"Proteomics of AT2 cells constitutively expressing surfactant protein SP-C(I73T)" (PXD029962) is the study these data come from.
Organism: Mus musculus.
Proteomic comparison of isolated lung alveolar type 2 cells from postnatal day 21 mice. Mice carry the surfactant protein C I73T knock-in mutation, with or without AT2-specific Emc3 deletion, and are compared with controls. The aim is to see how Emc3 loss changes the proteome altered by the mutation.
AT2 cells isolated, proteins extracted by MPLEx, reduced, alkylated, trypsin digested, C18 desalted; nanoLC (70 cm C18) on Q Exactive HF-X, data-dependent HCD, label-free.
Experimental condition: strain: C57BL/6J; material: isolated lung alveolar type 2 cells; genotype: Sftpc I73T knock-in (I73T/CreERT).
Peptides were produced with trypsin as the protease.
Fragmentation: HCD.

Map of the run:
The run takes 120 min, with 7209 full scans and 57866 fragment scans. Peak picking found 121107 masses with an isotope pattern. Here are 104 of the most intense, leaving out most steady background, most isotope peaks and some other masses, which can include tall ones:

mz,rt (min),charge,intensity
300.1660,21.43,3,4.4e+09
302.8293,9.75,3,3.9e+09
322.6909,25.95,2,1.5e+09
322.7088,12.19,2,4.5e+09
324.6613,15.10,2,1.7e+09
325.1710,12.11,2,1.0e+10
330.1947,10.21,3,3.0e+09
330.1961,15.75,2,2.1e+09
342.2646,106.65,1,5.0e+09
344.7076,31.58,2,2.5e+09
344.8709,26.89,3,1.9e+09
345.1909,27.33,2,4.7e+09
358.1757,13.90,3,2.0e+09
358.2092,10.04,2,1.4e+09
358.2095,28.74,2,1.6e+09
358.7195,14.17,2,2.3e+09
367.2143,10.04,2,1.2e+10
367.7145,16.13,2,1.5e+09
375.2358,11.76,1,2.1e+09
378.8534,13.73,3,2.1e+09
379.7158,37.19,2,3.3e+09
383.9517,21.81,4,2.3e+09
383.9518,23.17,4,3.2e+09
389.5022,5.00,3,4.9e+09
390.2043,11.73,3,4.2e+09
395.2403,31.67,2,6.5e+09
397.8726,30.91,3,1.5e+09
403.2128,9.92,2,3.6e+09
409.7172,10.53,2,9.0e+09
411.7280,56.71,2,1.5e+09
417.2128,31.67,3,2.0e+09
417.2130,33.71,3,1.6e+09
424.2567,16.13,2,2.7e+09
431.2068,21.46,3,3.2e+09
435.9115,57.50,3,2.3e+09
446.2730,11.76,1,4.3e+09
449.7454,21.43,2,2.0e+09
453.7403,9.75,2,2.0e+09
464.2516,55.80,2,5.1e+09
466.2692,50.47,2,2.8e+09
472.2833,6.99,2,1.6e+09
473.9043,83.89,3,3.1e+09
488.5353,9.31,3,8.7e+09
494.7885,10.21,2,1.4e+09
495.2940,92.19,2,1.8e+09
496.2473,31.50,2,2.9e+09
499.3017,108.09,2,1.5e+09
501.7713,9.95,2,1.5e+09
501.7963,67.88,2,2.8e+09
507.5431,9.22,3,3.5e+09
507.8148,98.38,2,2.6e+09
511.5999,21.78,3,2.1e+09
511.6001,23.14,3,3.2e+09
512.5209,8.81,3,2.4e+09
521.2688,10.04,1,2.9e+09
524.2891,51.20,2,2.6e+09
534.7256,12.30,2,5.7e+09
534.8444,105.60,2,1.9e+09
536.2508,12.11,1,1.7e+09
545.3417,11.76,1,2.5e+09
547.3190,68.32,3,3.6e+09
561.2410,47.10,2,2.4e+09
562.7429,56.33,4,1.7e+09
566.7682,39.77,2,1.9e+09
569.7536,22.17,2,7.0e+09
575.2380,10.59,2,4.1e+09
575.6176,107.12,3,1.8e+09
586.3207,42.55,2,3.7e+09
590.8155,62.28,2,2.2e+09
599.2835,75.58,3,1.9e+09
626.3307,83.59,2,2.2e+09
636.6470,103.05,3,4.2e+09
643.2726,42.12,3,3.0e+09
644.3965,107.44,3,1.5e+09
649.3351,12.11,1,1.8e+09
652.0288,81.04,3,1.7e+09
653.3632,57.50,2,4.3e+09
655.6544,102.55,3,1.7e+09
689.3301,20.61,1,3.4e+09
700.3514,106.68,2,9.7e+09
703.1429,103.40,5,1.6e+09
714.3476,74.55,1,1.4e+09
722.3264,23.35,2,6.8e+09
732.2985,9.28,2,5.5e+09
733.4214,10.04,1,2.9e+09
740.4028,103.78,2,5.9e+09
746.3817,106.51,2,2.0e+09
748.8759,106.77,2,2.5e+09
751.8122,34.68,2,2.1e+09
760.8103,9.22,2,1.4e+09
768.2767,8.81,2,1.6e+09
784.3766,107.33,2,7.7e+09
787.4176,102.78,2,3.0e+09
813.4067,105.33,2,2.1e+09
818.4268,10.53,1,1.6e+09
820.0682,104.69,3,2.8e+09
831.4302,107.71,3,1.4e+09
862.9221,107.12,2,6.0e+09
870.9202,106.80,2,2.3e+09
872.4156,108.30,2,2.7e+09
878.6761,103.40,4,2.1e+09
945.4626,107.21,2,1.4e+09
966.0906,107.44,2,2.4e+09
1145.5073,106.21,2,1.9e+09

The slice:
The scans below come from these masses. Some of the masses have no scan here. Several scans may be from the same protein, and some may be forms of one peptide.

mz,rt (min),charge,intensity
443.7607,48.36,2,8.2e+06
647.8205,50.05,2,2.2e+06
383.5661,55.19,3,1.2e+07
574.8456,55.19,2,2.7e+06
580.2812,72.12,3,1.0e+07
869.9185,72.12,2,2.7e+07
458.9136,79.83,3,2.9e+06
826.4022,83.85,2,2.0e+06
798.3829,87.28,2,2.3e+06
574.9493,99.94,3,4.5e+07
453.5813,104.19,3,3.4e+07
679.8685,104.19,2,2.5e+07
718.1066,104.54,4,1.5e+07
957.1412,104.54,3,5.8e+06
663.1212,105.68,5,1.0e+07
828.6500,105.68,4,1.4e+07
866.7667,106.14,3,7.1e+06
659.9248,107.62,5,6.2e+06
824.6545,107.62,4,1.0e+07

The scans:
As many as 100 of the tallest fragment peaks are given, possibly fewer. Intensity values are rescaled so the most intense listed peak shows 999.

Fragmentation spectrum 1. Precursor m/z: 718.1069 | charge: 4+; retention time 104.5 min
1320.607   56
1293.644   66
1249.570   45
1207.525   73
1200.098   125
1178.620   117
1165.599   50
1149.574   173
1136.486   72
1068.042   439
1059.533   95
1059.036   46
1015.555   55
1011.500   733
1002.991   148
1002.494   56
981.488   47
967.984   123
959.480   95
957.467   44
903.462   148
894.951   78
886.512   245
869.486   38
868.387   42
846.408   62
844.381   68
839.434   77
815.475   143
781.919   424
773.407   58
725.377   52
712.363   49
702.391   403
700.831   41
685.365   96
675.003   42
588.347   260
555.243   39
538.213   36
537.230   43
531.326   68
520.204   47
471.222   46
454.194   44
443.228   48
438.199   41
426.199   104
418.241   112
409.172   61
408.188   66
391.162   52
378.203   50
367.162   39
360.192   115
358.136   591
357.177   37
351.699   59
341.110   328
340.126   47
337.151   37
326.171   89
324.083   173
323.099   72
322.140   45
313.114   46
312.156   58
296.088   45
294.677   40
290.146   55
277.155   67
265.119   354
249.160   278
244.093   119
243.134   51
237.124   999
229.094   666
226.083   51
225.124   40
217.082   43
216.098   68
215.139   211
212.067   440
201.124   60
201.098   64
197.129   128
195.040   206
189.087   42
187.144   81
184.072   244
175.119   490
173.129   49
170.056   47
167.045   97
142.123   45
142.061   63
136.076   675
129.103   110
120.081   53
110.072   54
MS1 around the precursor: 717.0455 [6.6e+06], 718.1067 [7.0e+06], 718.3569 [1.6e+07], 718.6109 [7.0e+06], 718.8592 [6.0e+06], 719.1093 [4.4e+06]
Assignment: NNEITYLSEQDLRDYEALNGLKDR
Posterior probability: 0.99
Also possible: n/a
From: Chitinase-like protein 4 (Chil4, Q91Z98)
Ions assigned: 136.076: Imm-Y, 173.129: LS-CO internal, 175.119: y1, 187.144: IT-CO internal, 189.087: SE-CO internal, 197.129: IT-H2O internal, 201.098: a2, 201.124: LS internal, 212.067: b2-NH3, 215.139: IT internal, 216.098: NE-CO internal, 217.082: SE internal, 225.124: EI-H2O internal, 226.083: NE-H2O internal, 229.094: b2, 237.124: TY-CO internal, 243.134: EI internal, 244.093: NE internal, 249.160: YL-CO internal, 265.119: TY internal, 277.155: YL internal, 290.146: y2, 294.677: y5 2+, 340.126: b3-H2O, 341.110: b3-NH3, 351.699: y6 2+, 357.177: NEI internal, 358.136: b3, 360.192: ITY-H2O internal, 378.203: ITY internal, 418.241: y3, 443.228: a4, 454.194: b4-NH3, 471.222: b4, 531.326: y4, 555.243: b5-NH3, 588.347: y5, 685.365: y6-NH3, 702.391: y6, 712.363: y18 3+, 725.377: y12 2+, 773.407: y13-NH3 2+, 781.919: y13 2+, 815.475: y7, 839.434: y14 2+, 869.486: y8-NH3, 886.512: y8, 894.951: y15-NH3 2+, 903.462: y15 2+, 967.984: y16 2+, 1002.494: y17-H2O 2+, 1002.991: y17-NH3 2+, 1011.500: y17 2+, 1015.555: y9, 1059.036: y18-H2O 2+, 1059.533: y18-NH3 2+, 1068.042: y18 2+, 1149.574: y19 2+, 1178.620: y10, 1200.098: y20 2+, 1293.644: y11

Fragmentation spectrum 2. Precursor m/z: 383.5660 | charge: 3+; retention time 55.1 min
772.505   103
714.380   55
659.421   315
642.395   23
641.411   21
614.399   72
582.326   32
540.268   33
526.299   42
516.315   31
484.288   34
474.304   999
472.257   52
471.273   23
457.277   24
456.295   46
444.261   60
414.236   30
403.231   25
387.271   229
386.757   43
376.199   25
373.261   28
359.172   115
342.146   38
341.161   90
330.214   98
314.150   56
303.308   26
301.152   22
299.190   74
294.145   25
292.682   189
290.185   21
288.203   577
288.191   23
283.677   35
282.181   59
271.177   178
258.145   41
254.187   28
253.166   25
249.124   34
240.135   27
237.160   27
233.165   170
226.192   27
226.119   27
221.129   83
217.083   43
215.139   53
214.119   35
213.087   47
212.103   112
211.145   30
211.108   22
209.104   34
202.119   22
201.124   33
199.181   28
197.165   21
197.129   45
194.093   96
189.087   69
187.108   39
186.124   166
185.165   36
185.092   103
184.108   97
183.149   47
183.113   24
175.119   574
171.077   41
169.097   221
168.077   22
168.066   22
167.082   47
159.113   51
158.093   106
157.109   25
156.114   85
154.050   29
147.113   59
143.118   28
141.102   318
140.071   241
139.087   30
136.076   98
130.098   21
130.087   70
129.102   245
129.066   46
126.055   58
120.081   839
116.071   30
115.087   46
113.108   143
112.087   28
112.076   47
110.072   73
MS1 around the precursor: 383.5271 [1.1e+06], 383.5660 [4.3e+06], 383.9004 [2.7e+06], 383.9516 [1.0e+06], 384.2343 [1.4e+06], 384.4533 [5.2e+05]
Assignment: QTFIK(cam)SVIR
Posterior probability: 0.90
Also possible: n/a
From: Chitinase-like protein 4 (Chil4, Q91Z98)
Ions assigned: 112.087: Imm-R-NH3, 120.081: Imm-F, 157.109: y1-H2O, 158.093: y1-NH3, 159.113: SV-CO internal, 169.097: SV-H2O internal, 175.119: y1, 187.108: SV internal, 202.119: a2, 212.103: b2-H2O, 213.087: b2-NH3, 221.129: TF-CO internal, 249.124: TF internal, 271.177: y2-NH3, 288.203: y2, 330.214: y5 2+, 359.172: b3-H2O, 386.757: y6 2+, 387.271: y3, 456.295: y4-H2O, 457.277: y4-NH3, 472.257: b4-H2O, 474.304: y4, 641.411: y5-H2O, 642.395: y5-NH3, 659.421: y5, 772.505: y6

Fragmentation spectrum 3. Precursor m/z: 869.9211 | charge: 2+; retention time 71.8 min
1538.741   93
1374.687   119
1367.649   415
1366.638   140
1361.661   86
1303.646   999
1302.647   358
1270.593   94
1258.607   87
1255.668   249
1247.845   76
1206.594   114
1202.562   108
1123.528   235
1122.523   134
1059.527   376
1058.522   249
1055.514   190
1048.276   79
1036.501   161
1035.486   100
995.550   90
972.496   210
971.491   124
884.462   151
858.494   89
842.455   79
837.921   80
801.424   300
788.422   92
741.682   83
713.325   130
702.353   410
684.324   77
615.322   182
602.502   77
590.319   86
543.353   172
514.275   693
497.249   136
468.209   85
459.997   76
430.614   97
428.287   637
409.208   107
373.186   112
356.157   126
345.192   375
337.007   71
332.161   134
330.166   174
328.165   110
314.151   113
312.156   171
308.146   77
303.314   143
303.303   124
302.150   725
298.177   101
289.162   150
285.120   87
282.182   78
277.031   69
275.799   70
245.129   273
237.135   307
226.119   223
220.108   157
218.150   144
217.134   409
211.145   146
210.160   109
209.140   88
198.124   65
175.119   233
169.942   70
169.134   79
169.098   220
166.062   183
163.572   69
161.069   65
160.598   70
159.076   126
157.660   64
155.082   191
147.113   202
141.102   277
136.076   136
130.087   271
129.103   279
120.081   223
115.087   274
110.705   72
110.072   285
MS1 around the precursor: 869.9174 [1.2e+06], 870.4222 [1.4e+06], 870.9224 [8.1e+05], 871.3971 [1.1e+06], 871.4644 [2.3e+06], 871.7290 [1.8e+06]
Assignment: FGPAPFSSM(ox)VSTPQNR
Posterior probability: 0.99
Also possible: n/a
From: Chitinase-like protein 4 (Chil4, Q91Z98)
Ions assigned: 120.081: Imm-F, 175.119: y1, 226.119: GPA internal, 289.162: y2, 302.150: b3, 314.151: PFS-H2O internal, 332.161: PFS internal, 345.192: a4, 373.186: b4, 497.249: y4-NH3, 514.275: y4, 615.322: y5, 702.353: y6, 801.424: y7, 837.921: p-CH4SO 2+, 884.462: y8-CH4SO, 971.491: y9-CH4SO, 1035.486: y9, 1058.522: y10-CH4SO, 1122.523: y10, 1258.607: b13-CH4SO, 1302.647: y12-CH4SO, 1366.638: y12

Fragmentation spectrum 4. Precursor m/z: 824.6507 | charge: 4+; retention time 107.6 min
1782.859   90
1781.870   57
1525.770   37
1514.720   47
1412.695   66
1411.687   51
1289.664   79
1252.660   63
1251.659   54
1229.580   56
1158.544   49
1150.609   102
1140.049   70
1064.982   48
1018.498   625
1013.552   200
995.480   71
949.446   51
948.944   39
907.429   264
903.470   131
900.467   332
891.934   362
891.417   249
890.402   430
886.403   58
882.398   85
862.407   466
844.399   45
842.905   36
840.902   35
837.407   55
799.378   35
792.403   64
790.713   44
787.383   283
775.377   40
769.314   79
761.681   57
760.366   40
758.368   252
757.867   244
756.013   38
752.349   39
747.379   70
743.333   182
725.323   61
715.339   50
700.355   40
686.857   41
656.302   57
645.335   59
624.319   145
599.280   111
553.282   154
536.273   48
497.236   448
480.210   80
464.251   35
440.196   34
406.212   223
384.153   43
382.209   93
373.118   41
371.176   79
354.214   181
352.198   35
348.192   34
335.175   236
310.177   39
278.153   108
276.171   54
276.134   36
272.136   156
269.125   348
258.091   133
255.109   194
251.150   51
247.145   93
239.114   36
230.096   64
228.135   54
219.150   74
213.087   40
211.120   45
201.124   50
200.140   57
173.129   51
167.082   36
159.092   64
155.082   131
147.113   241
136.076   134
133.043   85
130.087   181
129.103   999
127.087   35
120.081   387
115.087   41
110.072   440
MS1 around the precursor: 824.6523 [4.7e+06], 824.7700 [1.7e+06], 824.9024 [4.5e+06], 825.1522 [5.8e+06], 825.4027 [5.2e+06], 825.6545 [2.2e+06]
Assignment: DRPTEGSFKPGNIDPC(cam)LC(cam)THLIYAFAGMK
Posterior probability: 0.99
Also possible: n/a
From: Chitinase-like protein 4 (Chil4, Q91Z98)
Ions assigned: 110.072: Imm-H, 120.081: Imm-F, 127.087: PG-CO internal, 129.103: y1-H2O, 130.087: y1-NH3, 133.043: Imm-C(cam), 136.076: Imm-Y, 147.113: y1, 155.082: PG internal, 200.140: NI-CO internal, 211.120: TH-CO internal, 213.087: DP internal, 228.135: NI internal, 230.096: PC(cam)-CO internal, 239.114: TH internal, 251.150: HL internal, 255.109: b2-NH3, 258.091: PC(cam) internal, 269.125: PGN internal, 272.136: b2, 276.134: FAG internal, 276.171: FK internal, 278.153: y2, 335.175: y3, 348.192: IYA internal, 352.198: THL internal, 371.176: PC(cam)L internal, 373.118: DPC(cam) internal, 382.209: PGNI internal, 406.212: y4, 497.236: PGNID internal, 553.282: y5, 599.280: b5, 624.319: y6, 656.302: b6, 700.355: b13 2+, 715.339: a7, 725.323: b7-H2O, 743.333: b7, 757.867: b14 2+, 758.368: b14 2+ 13C, 761.681: b20 3+, 769.314: PC(cam)LC(cam)TH internal, 787.383: y7, 799.378: b21 3+, 842.905: y14 2+, 862.407: a8, 886.403: b16 2+, 890.402: b8, 900.467: y8, 948.944: y16 2+, 949.446: y16 2+ 13C, 1013.552: y9, 1018.498: b9, 1064.982: b19-NH3 2+, 1150.609: y10, 1251.659: y11, 1252.660: y11 13C, 1411.687: y12, 1412.695: y12 13C, 1514.720: b14, 1781.870: y15, 1782.859: y15 13C

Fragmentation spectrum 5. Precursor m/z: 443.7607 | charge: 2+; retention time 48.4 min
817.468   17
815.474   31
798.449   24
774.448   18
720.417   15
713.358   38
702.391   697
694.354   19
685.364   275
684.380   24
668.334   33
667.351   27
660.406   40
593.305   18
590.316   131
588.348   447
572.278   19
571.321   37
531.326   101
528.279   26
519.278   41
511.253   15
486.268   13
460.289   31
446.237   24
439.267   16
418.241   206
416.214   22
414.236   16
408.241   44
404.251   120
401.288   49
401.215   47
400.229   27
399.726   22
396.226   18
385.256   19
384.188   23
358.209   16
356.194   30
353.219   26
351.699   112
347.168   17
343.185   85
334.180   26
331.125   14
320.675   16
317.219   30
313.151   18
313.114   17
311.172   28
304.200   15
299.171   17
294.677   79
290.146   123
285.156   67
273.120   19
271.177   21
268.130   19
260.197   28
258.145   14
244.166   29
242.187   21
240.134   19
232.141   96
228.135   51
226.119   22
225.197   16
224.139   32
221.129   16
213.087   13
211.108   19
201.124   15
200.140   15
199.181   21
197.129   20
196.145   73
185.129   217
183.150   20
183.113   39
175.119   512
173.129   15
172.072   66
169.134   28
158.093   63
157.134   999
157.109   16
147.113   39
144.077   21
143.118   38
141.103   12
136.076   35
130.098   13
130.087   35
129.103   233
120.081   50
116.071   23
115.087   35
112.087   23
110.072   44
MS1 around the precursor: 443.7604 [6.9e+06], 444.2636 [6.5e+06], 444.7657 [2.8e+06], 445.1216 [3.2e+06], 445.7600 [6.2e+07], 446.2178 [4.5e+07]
Against scan 1, the neutral mass is about 1982.89 Da lighter. Recurring here: that scan's y2, y3, y4, y5, y5 2+, y6, y6 2+ and y7.
Assignment: ALNGLKDR
Posterior probability: 0.99
Also possible: n/a
From: Chitinase-like protein 4 (Chil4, Q91Z98)
Ions assigned: 112.087: Imm-R-NH3, 144.077: NG-CO internal, 157.109: y1-H2O, 157.134: a2, 158.093: y1-NH3, 172.072: NG internal, 175.119: y1, 185.129: b2, 200.140: LN-CO internal, 228.135: LN internal, 242.187: LK internal, 271.177: a3, 273.120: y2-NH3, 285.156: LNG internal, 290.146: y2, 294.677: y5 2+, 299.171: b3, 343.185: y6-NH3 2+, 351.699: y6 2+, 356.194: b4, 399.726: y7-NH3 2+, 400.229: y3-H2O, 401.215: y3-NH3, 408.241: y7 2+, 414.236: GLKD internal, 418.241: y3, 531.326: y4, 571.321: y5-NH3, 588.348: y5, 684.380: y6-H2O, 685.364: y6-NH3, 702.391: y6, 798.449: y7-NH3, 815.474: y7

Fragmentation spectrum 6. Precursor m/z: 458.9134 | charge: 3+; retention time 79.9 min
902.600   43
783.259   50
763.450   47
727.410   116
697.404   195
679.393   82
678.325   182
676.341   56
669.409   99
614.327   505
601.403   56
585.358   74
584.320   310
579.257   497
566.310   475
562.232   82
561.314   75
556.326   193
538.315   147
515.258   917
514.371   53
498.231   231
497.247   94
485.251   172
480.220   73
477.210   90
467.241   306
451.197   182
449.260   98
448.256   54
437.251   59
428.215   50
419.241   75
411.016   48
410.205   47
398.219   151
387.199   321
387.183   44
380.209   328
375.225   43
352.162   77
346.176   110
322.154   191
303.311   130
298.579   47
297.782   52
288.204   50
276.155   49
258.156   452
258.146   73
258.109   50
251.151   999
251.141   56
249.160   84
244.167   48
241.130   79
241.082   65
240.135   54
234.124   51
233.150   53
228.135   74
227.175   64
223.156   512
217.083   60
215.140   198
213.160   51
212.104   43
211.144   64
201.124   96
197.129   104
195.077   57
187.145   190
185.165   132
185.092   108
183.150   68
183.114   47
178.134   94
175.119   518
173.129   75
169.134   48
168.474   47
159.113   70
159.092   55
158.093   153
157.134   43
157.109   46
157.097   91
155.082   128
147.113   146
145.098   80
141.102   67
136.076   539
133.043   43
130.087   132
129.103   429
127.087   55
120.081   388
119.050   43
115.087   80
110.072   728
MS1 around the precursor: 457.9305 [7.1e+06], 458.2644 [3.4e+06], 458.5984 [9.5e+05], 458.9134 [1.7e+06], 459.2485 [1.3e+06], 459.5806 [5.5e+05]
Assignment: HLFSVLVQEM(ox)R
Posterior probability: 0.99
Also possible: n/a
From: Chitinase-like protein 4 (Chil4, Q91Z98)
Ions assigned: 110.072: Imm-H, 120.081: Imm-F, 157.109: y1-H2O, 158.093: y1-NH3, 175.119: y1, 185.165: VL-CO internal, 213.160: VL internal, 223.156: a2, 228.135: VQ internal, 234.124: b4-H2O 2+, 251.151: b2, 258.109: QE internal, 258.156: y2-CH4SO, 322.154: y2, 380.209: b3-H2O, 387.199: y6-H2O 2+, 398.219: b3, 451.197: y3, 467.241: b4-H2O, 485.251: b4, 515.258: y4-CH4SO, 556.326: a5, 562.232: y4-NH3, 566.310: b5-H2O, 579.257: y4, 584.320: b5, 614.327: y5-CH4SO, 669.409: a6, 678.325: y5, 679.393: b6-H2O, 697.404: b6, 727.410: y6-CH4SO

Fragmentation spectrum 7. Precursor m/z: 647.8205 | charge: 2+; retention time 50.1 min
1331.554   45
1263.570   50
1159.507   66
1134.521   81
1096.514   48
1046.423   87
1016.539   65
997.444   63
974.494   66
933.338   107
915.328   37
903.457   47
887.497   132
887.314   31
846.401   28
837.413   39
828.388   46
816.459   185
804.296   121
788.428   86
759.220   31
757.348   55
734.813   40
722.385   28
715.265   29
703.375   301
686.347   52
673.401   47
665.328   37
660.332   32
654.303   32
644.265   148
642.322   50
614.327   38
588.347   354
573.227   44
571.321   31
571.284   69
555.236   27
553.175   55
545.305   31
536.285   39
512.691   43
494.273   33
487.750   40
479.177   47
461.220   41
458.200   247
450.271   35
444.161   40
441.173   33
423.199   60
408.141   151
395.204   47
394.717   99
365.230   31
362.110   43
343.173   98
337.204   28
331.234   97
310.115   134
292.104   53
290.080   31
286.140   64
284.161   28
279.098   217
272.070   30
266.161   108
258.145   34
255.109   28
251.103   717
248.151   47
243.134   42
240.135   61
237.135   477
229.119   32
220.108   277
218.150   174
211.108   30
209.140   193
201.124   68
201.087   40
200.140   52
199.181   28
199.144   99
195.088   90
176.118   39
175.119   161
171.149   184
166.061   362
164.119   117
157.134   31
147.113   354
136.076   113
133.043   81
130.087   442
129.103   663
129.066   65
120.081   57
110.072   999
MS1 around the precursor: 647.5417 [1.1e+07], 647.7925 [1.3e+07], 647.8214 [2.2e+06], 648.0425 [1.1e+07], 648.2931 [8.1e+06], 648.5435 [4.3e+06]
Assignment: DYEALN(deam)GLKDR
Posterior probability: 0.99
Also possible: n/a
From: Chitinase-like protein 4 (Chil4, Q91Z98)
Ions assigned: 136.076: Imm-Y, 175.119: y1, 251.103: a2, 279.098: b2, 286.140: LN(deam)G internal, 408.141: b3, 479.177: b4, 571.321: y5-NH3, 588.347: y5, 686.347: y6-NH3, 703.375: y6, 816.459: y7, 887.497: y8, 1016.539: y9

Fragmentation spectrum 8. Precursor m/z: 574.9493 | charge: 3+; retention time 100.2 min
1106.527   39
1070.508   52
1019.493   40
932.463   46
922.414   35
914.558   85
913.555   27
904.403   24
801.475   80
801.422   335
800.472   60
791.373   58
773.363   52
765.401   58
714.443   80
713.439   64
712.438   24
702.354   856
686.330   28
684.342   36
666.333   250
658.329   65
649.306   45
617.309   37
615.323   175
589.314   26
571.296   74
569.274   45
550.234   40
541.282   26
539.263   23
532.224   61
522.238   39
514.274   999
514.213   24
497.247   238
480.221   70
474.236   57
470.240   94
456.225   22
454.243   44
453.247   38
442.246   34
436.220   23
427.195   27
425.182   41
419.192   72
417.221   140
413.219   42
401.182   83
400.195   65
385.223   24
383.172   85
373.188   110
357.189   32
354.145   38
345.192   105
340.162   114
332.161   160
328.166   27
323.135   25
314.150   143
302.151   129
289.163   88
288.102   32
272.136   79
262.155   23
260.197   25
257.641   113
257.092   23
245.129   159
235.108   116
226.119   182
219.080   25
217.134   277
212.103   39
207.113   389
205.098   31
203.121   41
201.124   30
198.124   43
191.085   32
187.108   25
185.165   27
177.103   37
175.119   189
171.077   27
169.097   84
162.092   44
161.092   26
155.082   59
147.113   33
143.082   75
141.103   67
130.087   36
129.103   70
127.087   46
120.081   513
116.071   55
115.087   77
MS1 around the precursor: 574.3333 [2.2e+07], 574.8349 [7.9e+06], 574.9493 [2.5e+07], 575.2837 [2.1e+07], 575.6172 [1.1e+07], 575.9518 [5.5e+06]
Compared with scan 3, the neutral mass is about 16.00 Da lighter. Recurring here: scan 3's b3, b4, y1, y2, y4, y5, y6 and y7. Shifted by that mass: that scan's y9 to 1019.493, y10 to 1106.527.
Assignment: FGPAPFSSMVSTPQNR
Posterior probability: 0.99
Also possible: n/a
From: Chitinase-like protein 4 (Chil4, Q91Z98)
Ions assigned: 120.081: Imm-F, 127.087: GP-CO internal, 141.103: PA-CO internal, 155.082: GP internal, 169.097: PA internal, 175.119: y1, 177.103: a2, 187.108: VS internal, 191.085: SM-CO internal, 198.124: PQ-CO internal, 205.098: b2, 207.113: FS-CO internal, 217.134: PF-CO internal, 219.080: SM internal, 226.119: PQ internal, 235.108: FS internal, 245.129: PF internal, 257.641: y4 2+, 272.136: y2-NH3, 289.163: y2, 302.151: b3, 314.150: PFS-H2O internal, 332.161: PFS internal, 340.162: PQN internal, 345.192: a4, 373.188: b4, 400.195: y3-NH3, 413.219: PAPF internal, 417.221: y3, 419.192: PFSS internal, 442.246: a5, 470.240: b5, 497.247: y4-NH3, 514.274: y4, 550.234: PFSSM internal, 569.274: p-NH3 3+, 589.314: a6, 615.323: y5, 617.309: b6, 649.306: PFSSMV internal, 684.342: y6-H2O, 686.330: b7-H2O, 702.354: y6, 773.363: b8-H2O, 791.373: b8, 801.422: y7, 904.403: b9-H2O, 922.414: b9, 932.463: y8, 1019.493: y9, 1106.527: y10

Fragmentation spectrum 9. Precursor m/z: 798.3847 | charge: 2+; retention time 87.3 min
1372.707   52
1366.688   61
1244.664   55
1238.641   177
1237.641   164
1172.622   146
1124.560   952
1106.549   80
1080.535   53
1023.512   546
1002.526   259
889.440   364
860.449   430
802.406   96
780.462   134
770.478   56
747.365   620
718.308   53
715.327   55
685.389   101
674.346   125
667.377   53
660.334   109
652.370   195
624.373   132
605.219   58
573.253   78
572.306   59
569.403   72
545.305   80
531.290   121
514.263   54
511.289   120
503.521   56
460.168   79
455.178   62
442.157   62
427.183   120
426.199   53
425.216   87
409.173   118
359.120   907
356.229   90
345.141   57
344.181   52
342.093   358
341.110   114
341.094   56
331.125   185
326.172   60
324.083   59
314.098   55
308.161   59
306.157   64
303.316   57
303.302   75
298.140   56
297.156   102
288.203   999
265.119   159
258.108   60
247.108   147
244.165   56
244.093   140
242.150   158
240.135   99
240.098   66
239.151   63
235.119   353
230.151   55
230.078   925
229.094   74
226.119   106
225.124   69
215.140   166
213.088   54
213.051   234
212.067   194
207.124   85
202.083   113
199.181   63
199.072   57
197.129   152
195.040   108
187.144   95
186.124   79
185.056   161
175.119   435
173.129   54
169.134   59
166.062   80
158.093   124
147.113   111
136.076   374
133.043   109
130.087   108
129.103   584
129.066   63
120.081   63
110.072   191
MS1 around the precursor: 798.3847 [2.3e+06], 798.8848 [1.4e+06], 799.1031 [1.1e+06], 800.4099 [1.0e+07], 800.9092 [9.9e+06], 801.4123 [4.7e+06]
Assignment: NN(deam)EITYLSEQDLR
Posterior probability: 0.65
Also possible: N(deam)NEITYLSEQDLR (prob. 0.30)
From: Chitinase-like protein 4 (Chil4, Q91Z98)
Ions assigned for the leading candidate: 136.076: Imm-Y, 158.093: y1-NH3, 175.119: y1, 187.144: IT-CO internal, 197.129: IT-H2O internal, 202.083: a2, 212.067: b2-H2O, 213.051: b2-NH3, 215.140: IT internal, 230.078: b2, 240.098: EQ-H2O internal, 244.093: QD internal, 247.108: TY-H2O internal, 258.108: EQ internal, 265.119: TY internal, 288.203: y2, 326.172: EIT-H2O internal, 331.125: a3, 341.110: b3-H2O, 342.093: b3-NH3, 344.181: EIT internal, 345.141: SEQ internal, 359.120: b3, 455.178: b4-NH3, 460.168: SEQD internal, 514.263: y4-NH3, 531.290: y4, 573.253: b5, 660.334: y5, 718.308: b6-H2O, 747.365: y6, 860.449: y7, 1023.512: y8, 1106.549: y9-H2O, 1124.560: y9, 1237.641: y10, 1238.641: y10 13C, 1366.688: y11

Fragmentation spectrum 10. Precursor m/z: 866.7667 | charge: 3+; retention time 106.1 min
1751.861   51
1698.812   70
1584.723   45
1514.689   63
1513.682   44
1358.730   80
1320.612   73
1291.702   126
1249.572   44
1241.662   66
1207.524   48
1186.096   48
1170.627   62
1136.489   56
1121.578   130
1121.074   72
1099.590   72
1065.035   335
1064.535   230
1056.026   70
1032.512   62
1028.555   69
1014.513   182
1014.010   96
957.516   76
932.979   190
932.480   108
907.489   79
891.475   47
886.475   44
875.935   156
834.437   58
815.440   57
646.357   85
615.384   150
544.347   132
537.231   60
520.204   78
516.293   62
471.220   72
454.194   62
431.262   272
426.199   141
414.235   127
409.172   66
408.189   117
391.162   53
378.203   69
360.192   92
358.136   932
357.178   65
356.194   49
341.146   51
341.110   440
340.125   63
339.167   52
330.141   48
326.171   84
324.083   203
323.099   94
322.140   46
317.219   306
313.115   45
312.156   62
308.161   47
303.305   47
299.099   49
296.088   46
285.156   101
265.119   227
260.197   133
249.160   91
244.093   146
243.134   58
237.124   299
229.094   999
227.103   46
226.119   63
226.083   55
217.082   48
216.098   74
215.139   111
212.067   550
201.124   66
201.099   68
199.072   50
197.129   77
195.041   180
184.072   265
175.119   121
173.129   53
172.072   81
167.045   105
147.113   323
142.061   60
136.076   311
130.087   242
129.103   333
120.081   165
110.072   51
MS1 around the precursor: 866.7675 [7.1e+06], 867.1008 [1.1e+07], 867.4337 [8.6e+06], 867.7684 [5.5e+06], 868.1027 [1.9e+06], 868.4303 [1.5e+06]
Relative to scan 1, the neutral mass is about 271.12 Da lighter. Recurring here: scan 1's b2, b3 and b4. Shifted by that mass: scan 1's y5 to 317.219 (y3 here), y6 to 431.262 (y4 here), y7 to 544.347 (y5 here), y8 to 615.384 (y6 here), y10 to 907.489 (y8 here).
Assignment: NNEITYLSEQDLRDYEALNGLK
Posterior probability: 0.99
Also possible: n/a
From: Chitinase-like protein 4 (Chil4, Q91Z98)
Ions assigned: 129.103: y1-H2O, 130.087: y1-NH3, 136.076: Imm-Y, 147.113: y1, 172.072: NG internal, 173.129: LS-CO internal, 197.129: IT-H2O internal, 199.072: SE-H2O internal, 201.099: a2, 201.124: LS internal, 212.067: b2-NH3, 215.139: IT internal, 216.098: NE-CO internal, 217.082: SE internal, 226.083: NE-H2O internal, 229.094: b2, 237.124: TY-CO internal, 243.134: EI internal, 244.093: NE internal, 260.197: y2, 265.119: TY internal, 285.156: LNG internal, 317.219: y3, 330.141: a3, 339.167: NEI-H2O internal, 340.125: b3-H2O, 341.110: b3-NH3, 356.194: ALNG internal, 357.178: NEI internal, 358.136: b3, 360.192: ITY-H2O internal, 378.203: ITY internal, 414.235: y4-NH3, 431.262: y4, 454.194: b4-NH3, 471.220: b4, 544.347: y5, 615.384: y6, 646.357: y11 2+, 875.935: y15 2+, 907.489: y8, 932.480: y16 2+, 932.979: y16 2+ 13C, 1014.010: y17 2+, 1014.513: y17 2+ 13C, 1056.026: y18-NH3 2+, 1064.535: y18 2+, 1065.035: y18 2+ 13C, 1121.074: y19 2+, 1121.578: y19 2+ 13C, 1291.702: y11

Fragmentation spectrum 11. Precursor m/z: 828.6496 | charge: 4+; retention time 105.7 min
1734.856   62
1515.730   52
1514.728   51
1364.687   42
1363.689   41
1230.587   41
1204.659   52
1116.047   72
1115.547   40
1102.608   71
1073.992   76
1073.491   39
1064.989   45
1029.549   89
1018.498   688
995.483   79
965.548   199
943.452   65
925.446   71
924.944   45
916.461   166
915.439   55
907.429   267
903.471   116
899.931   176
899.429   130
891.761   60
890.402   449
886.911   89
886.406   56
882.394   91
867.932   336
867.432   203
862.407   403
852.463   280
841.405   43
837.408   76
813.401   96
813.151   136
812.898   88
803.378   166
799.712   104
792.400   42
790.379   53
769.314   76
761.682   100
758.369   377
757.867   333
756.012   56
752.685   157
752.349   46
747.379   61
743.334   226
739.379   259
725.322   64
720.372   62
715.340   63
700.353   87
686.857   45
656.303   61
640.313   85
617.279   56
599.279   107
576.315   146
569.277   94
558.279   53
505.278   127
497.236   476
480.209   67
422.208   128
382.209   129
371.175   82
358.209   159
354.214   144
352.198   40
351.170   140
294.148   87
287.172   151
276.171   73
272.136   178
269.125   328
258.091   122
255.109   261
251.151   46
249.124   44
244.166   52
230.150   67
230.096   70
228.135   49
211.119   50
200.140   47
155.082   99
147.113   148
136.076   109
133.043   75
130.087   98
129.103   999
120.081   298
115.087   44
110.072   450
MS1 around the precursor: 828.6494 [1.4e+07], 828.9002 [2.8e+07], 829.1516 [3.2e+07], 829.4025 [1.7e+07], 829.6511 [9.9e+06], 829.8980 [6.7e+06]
Relative to scan 4, the neutral mass is about 16.00 Da heavier. The peaks in common include that scan's b8, b9, b13 2+, b14, b14 2+, b16 2+, b20 3+ and y1. Moved by the same mass: that scan's y2 to 294.148, y3 to 351.170, y4 to 422.208, y5 to 569.277, y6 to 640.313.
Assignment: DRPTEGSFKPGNIDPC(cam)LC(cam)THLIYAFAGM(ox)K
Posterior probability: 0.99
Also possible: n/a
From: Chitinase-like protein 4 (Chil4, Q91Z98)
Ions assigned: 110.072: Imm-H, 120.081: Imm-F, 129.103: y1-H2O, 130.087: y1-NH3, 133.043: Imm-C(cam), 136.076: Imm-Y, 147.113: y1, 230.150: y2-CH4SO, 255.109: b2-NH3, 269.125: PGN internal, 272.136: b2, 287.172: y3-CH4SO, 294.148: y2, 351.170: y3, 352.198: THL internal, 358.209: y4-CH4SO, 371.175: PC(cam)L internal, 382.209: PGNI internal, 422.208: y4, 497.236: PGNID internal, 505.278: y5-CH4SO, 558.279: b10 2+, 569.277: y5, 576.315: y6-CH4SO, 599.279: b5, 640.313: y6, 656.303: b6, 700.353: b13 2+, 715.340: a7, 725.322: b7-H2O, 739.379: y7-CH4SO, 743.334: b7, 757.867: b14 2+, 758.369: b14 2+ 13C, 761.682: b20 3+, 769.314: PC(cam)LC(cam)TH internal, 803.378: y7, 852.463: y8-CH4SO, 862.407: a8, 867.432: y15-CH4SO 2+, 867.932: y15-CH4SO 2+ 13C, 886.406: b16 2+, 886.911: b16 2+ 13C, 890.402: b8, 899.429: y15 2+, 899.931: y15 2+ 13C, 916.461: y8, 965.548: y9-CH4SO, 1018.498: b9, 1029.549: y9, 1073.491: b19 2+, 1073.992: b19 2+ 13C, 1102.608: y10-CH4SO, 1115.547: b10, 1363.689: y12-CH4SO, 1364.687: y12-CH4SO 13C, 1514.728: b14, 1515.730: b14 13C

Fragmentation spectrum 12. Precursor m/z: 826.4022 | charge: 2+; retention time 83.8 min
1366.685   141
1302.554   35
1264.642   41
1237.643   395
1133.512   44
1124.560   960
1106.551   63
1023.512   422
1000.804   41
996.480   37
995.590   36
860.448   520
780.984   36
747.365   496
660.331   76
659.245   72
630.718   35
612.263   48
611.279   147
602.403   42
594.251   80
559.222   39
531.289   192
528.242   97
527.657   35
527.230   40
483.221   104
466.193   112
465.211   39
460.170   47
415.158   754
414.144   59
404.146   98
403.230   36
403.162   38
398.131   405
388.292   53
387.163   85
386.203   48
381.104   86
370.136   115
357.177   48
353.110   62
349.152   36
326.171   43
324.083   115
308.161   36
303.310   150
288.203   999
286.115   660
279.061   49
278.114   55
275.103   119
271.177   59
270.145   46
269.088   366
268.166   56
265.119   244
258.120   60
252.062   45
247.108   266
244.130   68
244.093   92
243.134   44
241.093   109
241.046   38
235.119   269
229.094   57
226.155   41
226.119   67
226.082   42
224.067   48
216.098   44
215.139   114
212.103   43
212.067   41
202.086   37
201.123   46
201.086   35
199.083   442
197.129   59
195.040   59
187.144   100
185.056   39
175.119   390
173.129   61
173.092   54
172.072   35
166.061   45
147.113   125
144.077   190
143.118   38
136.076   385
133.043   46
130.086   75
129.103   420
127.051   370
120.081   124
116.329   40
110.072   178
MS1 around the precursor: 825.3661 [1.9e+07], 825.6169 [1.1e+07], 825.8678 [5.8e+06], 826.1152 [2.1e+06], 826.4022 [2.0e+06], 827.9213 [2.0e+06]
Assignment: (cam)-NNEITYLSEQDLR
Posterior probability: 0.85
Also possible: n/a
From: Chitinase-like protein 4 (Chil4, Q91Z98)
Ions assigned: 136.076: Imm-Y, 144.077: a1, 172.072: b1, 173.129: LS-CO internal, 175.119: y1, 187.144: IT-CO internal, 197.129: IT-H2O internal, 201.123: LS internal, 215.139: IT internal, 216.098: NE-CO internal, 226.082: NE-H2O internal, 243.134: EI internal, 244.093: NE internal, 247.108: TY-H2O internal, 258.120: a2, 265.119: TY internal, 269.088: b2-NH3, 271.177: y2-NH3, 286.115: b2, 288.203: y2, 357.177: NEI internal, 386.203: y3-NH3, 387.163: a3, 398.131: b3-NH3, 403.230: y3, 415.158: b3, 460.170: SEQD internal, 528.242: b4, 531.289: y4, 611.279: b5-H2O, 612.263: b5-NH3, 660.331: y5, 747.365: y6, 860.448: y7, 1023.512: y8, 1106.551: y9-H2O, 1124.560: y9, 1237.643: y10, 1366.685: y11

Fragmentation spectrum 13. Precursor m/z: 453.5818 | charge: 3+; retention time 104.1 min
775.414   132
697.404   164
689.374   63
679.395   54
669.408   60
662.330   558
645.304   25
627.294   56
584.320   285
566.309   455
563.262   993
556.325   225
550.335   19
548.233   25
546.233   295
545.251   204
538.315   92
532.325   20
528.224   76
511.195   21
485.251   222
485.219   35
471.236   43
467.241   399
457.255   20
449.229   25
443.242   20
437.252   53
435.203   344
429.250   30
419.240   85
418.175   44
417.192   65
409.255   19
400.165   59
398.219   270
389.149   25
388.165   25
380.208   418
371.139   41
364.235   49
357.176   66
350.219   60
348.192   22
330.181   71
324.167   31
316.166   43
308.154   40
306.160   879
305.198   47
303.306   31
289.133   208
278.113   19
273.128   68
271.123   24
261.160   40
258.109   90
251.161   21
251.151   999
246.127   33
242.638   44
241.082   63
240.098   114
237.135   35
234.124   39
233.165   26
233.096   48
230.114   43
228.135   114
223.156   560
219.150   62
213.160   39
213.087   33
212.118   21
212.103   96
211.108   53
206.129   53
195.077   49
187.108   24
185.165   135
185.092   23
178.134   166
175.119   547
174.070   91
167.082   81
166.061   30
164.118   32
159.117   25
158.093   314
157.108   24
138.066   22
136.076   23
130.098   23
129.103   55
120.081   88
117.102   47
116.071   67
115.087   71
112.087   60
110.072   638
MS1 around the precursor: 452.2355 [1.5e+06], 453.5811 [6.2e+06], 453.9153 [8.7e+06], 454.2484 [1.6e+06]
Relative to scan 6, this peptide measures about 15.99 Da lighter. Recurring here: scan 6's b2, b3, b4, b5, b6 and y1. Moved by the same mass: scan 6's y2 to 306.160, y3 to 435.203, y4 to 563.262, y5 to 662.330.
Assignment: HLFSVLVQEMR
Posterior probability: 0.99
Also possible: n/a
From: Chitinase-like protein 4 (Chil4, Q91Z98)
Ions assigned: 110.072: Imm-H, 112.087: Imm-R-NH3, 120.081: Imm-F, 157.108: y1-H2O, 158.093: y1-NH3, 175.119: y1, 185.165: VL-CO internal, 187.108: SV internal, 213.160: VL internal, 223.156: a2, 228.135: VQ internal, 230.114: QE-CO internal, 233.165: LF-CO internal, 234.124: b4-H2O 2+, 240.098: QE-H2O internal, 251.151: b2, 258.109: QE internal, 261.160: LF internal, 273.128: y4-H2O 2+, 289.133: y2-NH3, 306.160: y2, 330.181: LFS-H2O internal, 348.192: LFS internal, 357.176: VQE internal, 371.139: QEM-H2O internal, 380.208: b3-H2O, 389.149: QEM internal, 398.219: b3, 417.192: y3-H2O, 418.175: y3-NH3, 435.203: y3, 457.255: a4, 467.241: b4-H2O, 485.251: b4, 545.251: y4-H2O, 546.233: y4-NH3, 556.325: a5, 563.262: y4, 566.309: b5-H2O, 584.320: b5, 645.304: y5-NH3, 662.330: y5, 669.408: a6, 679.395: b6-H2O, 697.404: b6, 775.414: y6

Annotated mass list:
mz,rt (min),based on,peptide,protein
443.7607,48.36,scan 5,ALNGLKDR,Chil4
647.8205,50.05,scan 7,DYEALN(deam)GLKDR,Chil4
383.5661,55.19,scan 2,QTFIK(cam)SVIR,Chil4
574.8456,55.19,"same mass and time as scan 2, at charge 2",QTFIK(cam)SVIR,Chil4
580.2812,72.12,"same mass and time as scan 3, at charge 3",FGPAPFSSM(ox)VSTPQNR,Chil4
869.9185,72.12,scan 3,FGPAPFSSM(ox)VSTPQNR,Chil4
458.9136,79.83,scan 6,HLFSVLVQEM(ox)R,Chil4
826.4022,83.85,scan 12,(cam)-NNEITYLSEQDLR,Chil4
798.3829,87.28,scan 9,NN(deam)EITYLSEQDLR (site uncertain),Chil4
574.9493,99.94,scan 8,FGPAPFSSMVSTPQNR,Chil4
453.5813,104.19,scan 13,HLFSVLVQEMR,Chil4
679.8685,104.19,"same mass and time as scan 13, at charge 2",HLFSVLVQEMR,Chil4
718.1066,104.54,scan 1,NNEITYLSEQDLRDYEALNGLKDR,Chil4
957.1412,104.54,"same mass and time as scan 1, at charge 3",NNEITYLSEQDLRDYEALNGLKDR,Chil4
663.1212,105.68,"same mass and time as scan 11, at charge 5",DRPTEGSFKPGNIDPC(cam)LC(cam)THLIYAFAGM(ox)K,Chil4
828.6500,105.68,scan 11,DRPTEGSFKPGNIDPC(cam)LC(cam)THLIYAFAGM(ox)K,Chil4
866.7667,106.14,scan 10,NNEITYLSEQDLRDYEALNGLK,Chil4
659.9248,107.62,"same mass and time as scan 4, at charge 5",DRPTEGSFKPGNIDPC(cam)LC(cam)THLIYAFAGMK,Chil4
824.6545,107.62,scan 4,DRPTEGSFKPGNIDPC(cam)LC(cam)THLIYAFAGMK,Chil4

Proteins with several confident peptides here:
- Scans 1, 2, 3, 4, 5, 6, 7, 8, 9, 10, 11, 12 and 13: 9 peptides of Chitinase-like protein 4 (Chil4, Q91Z98). These scans cover residues 34-86, 101-125 and 153-163 of its 402 residues.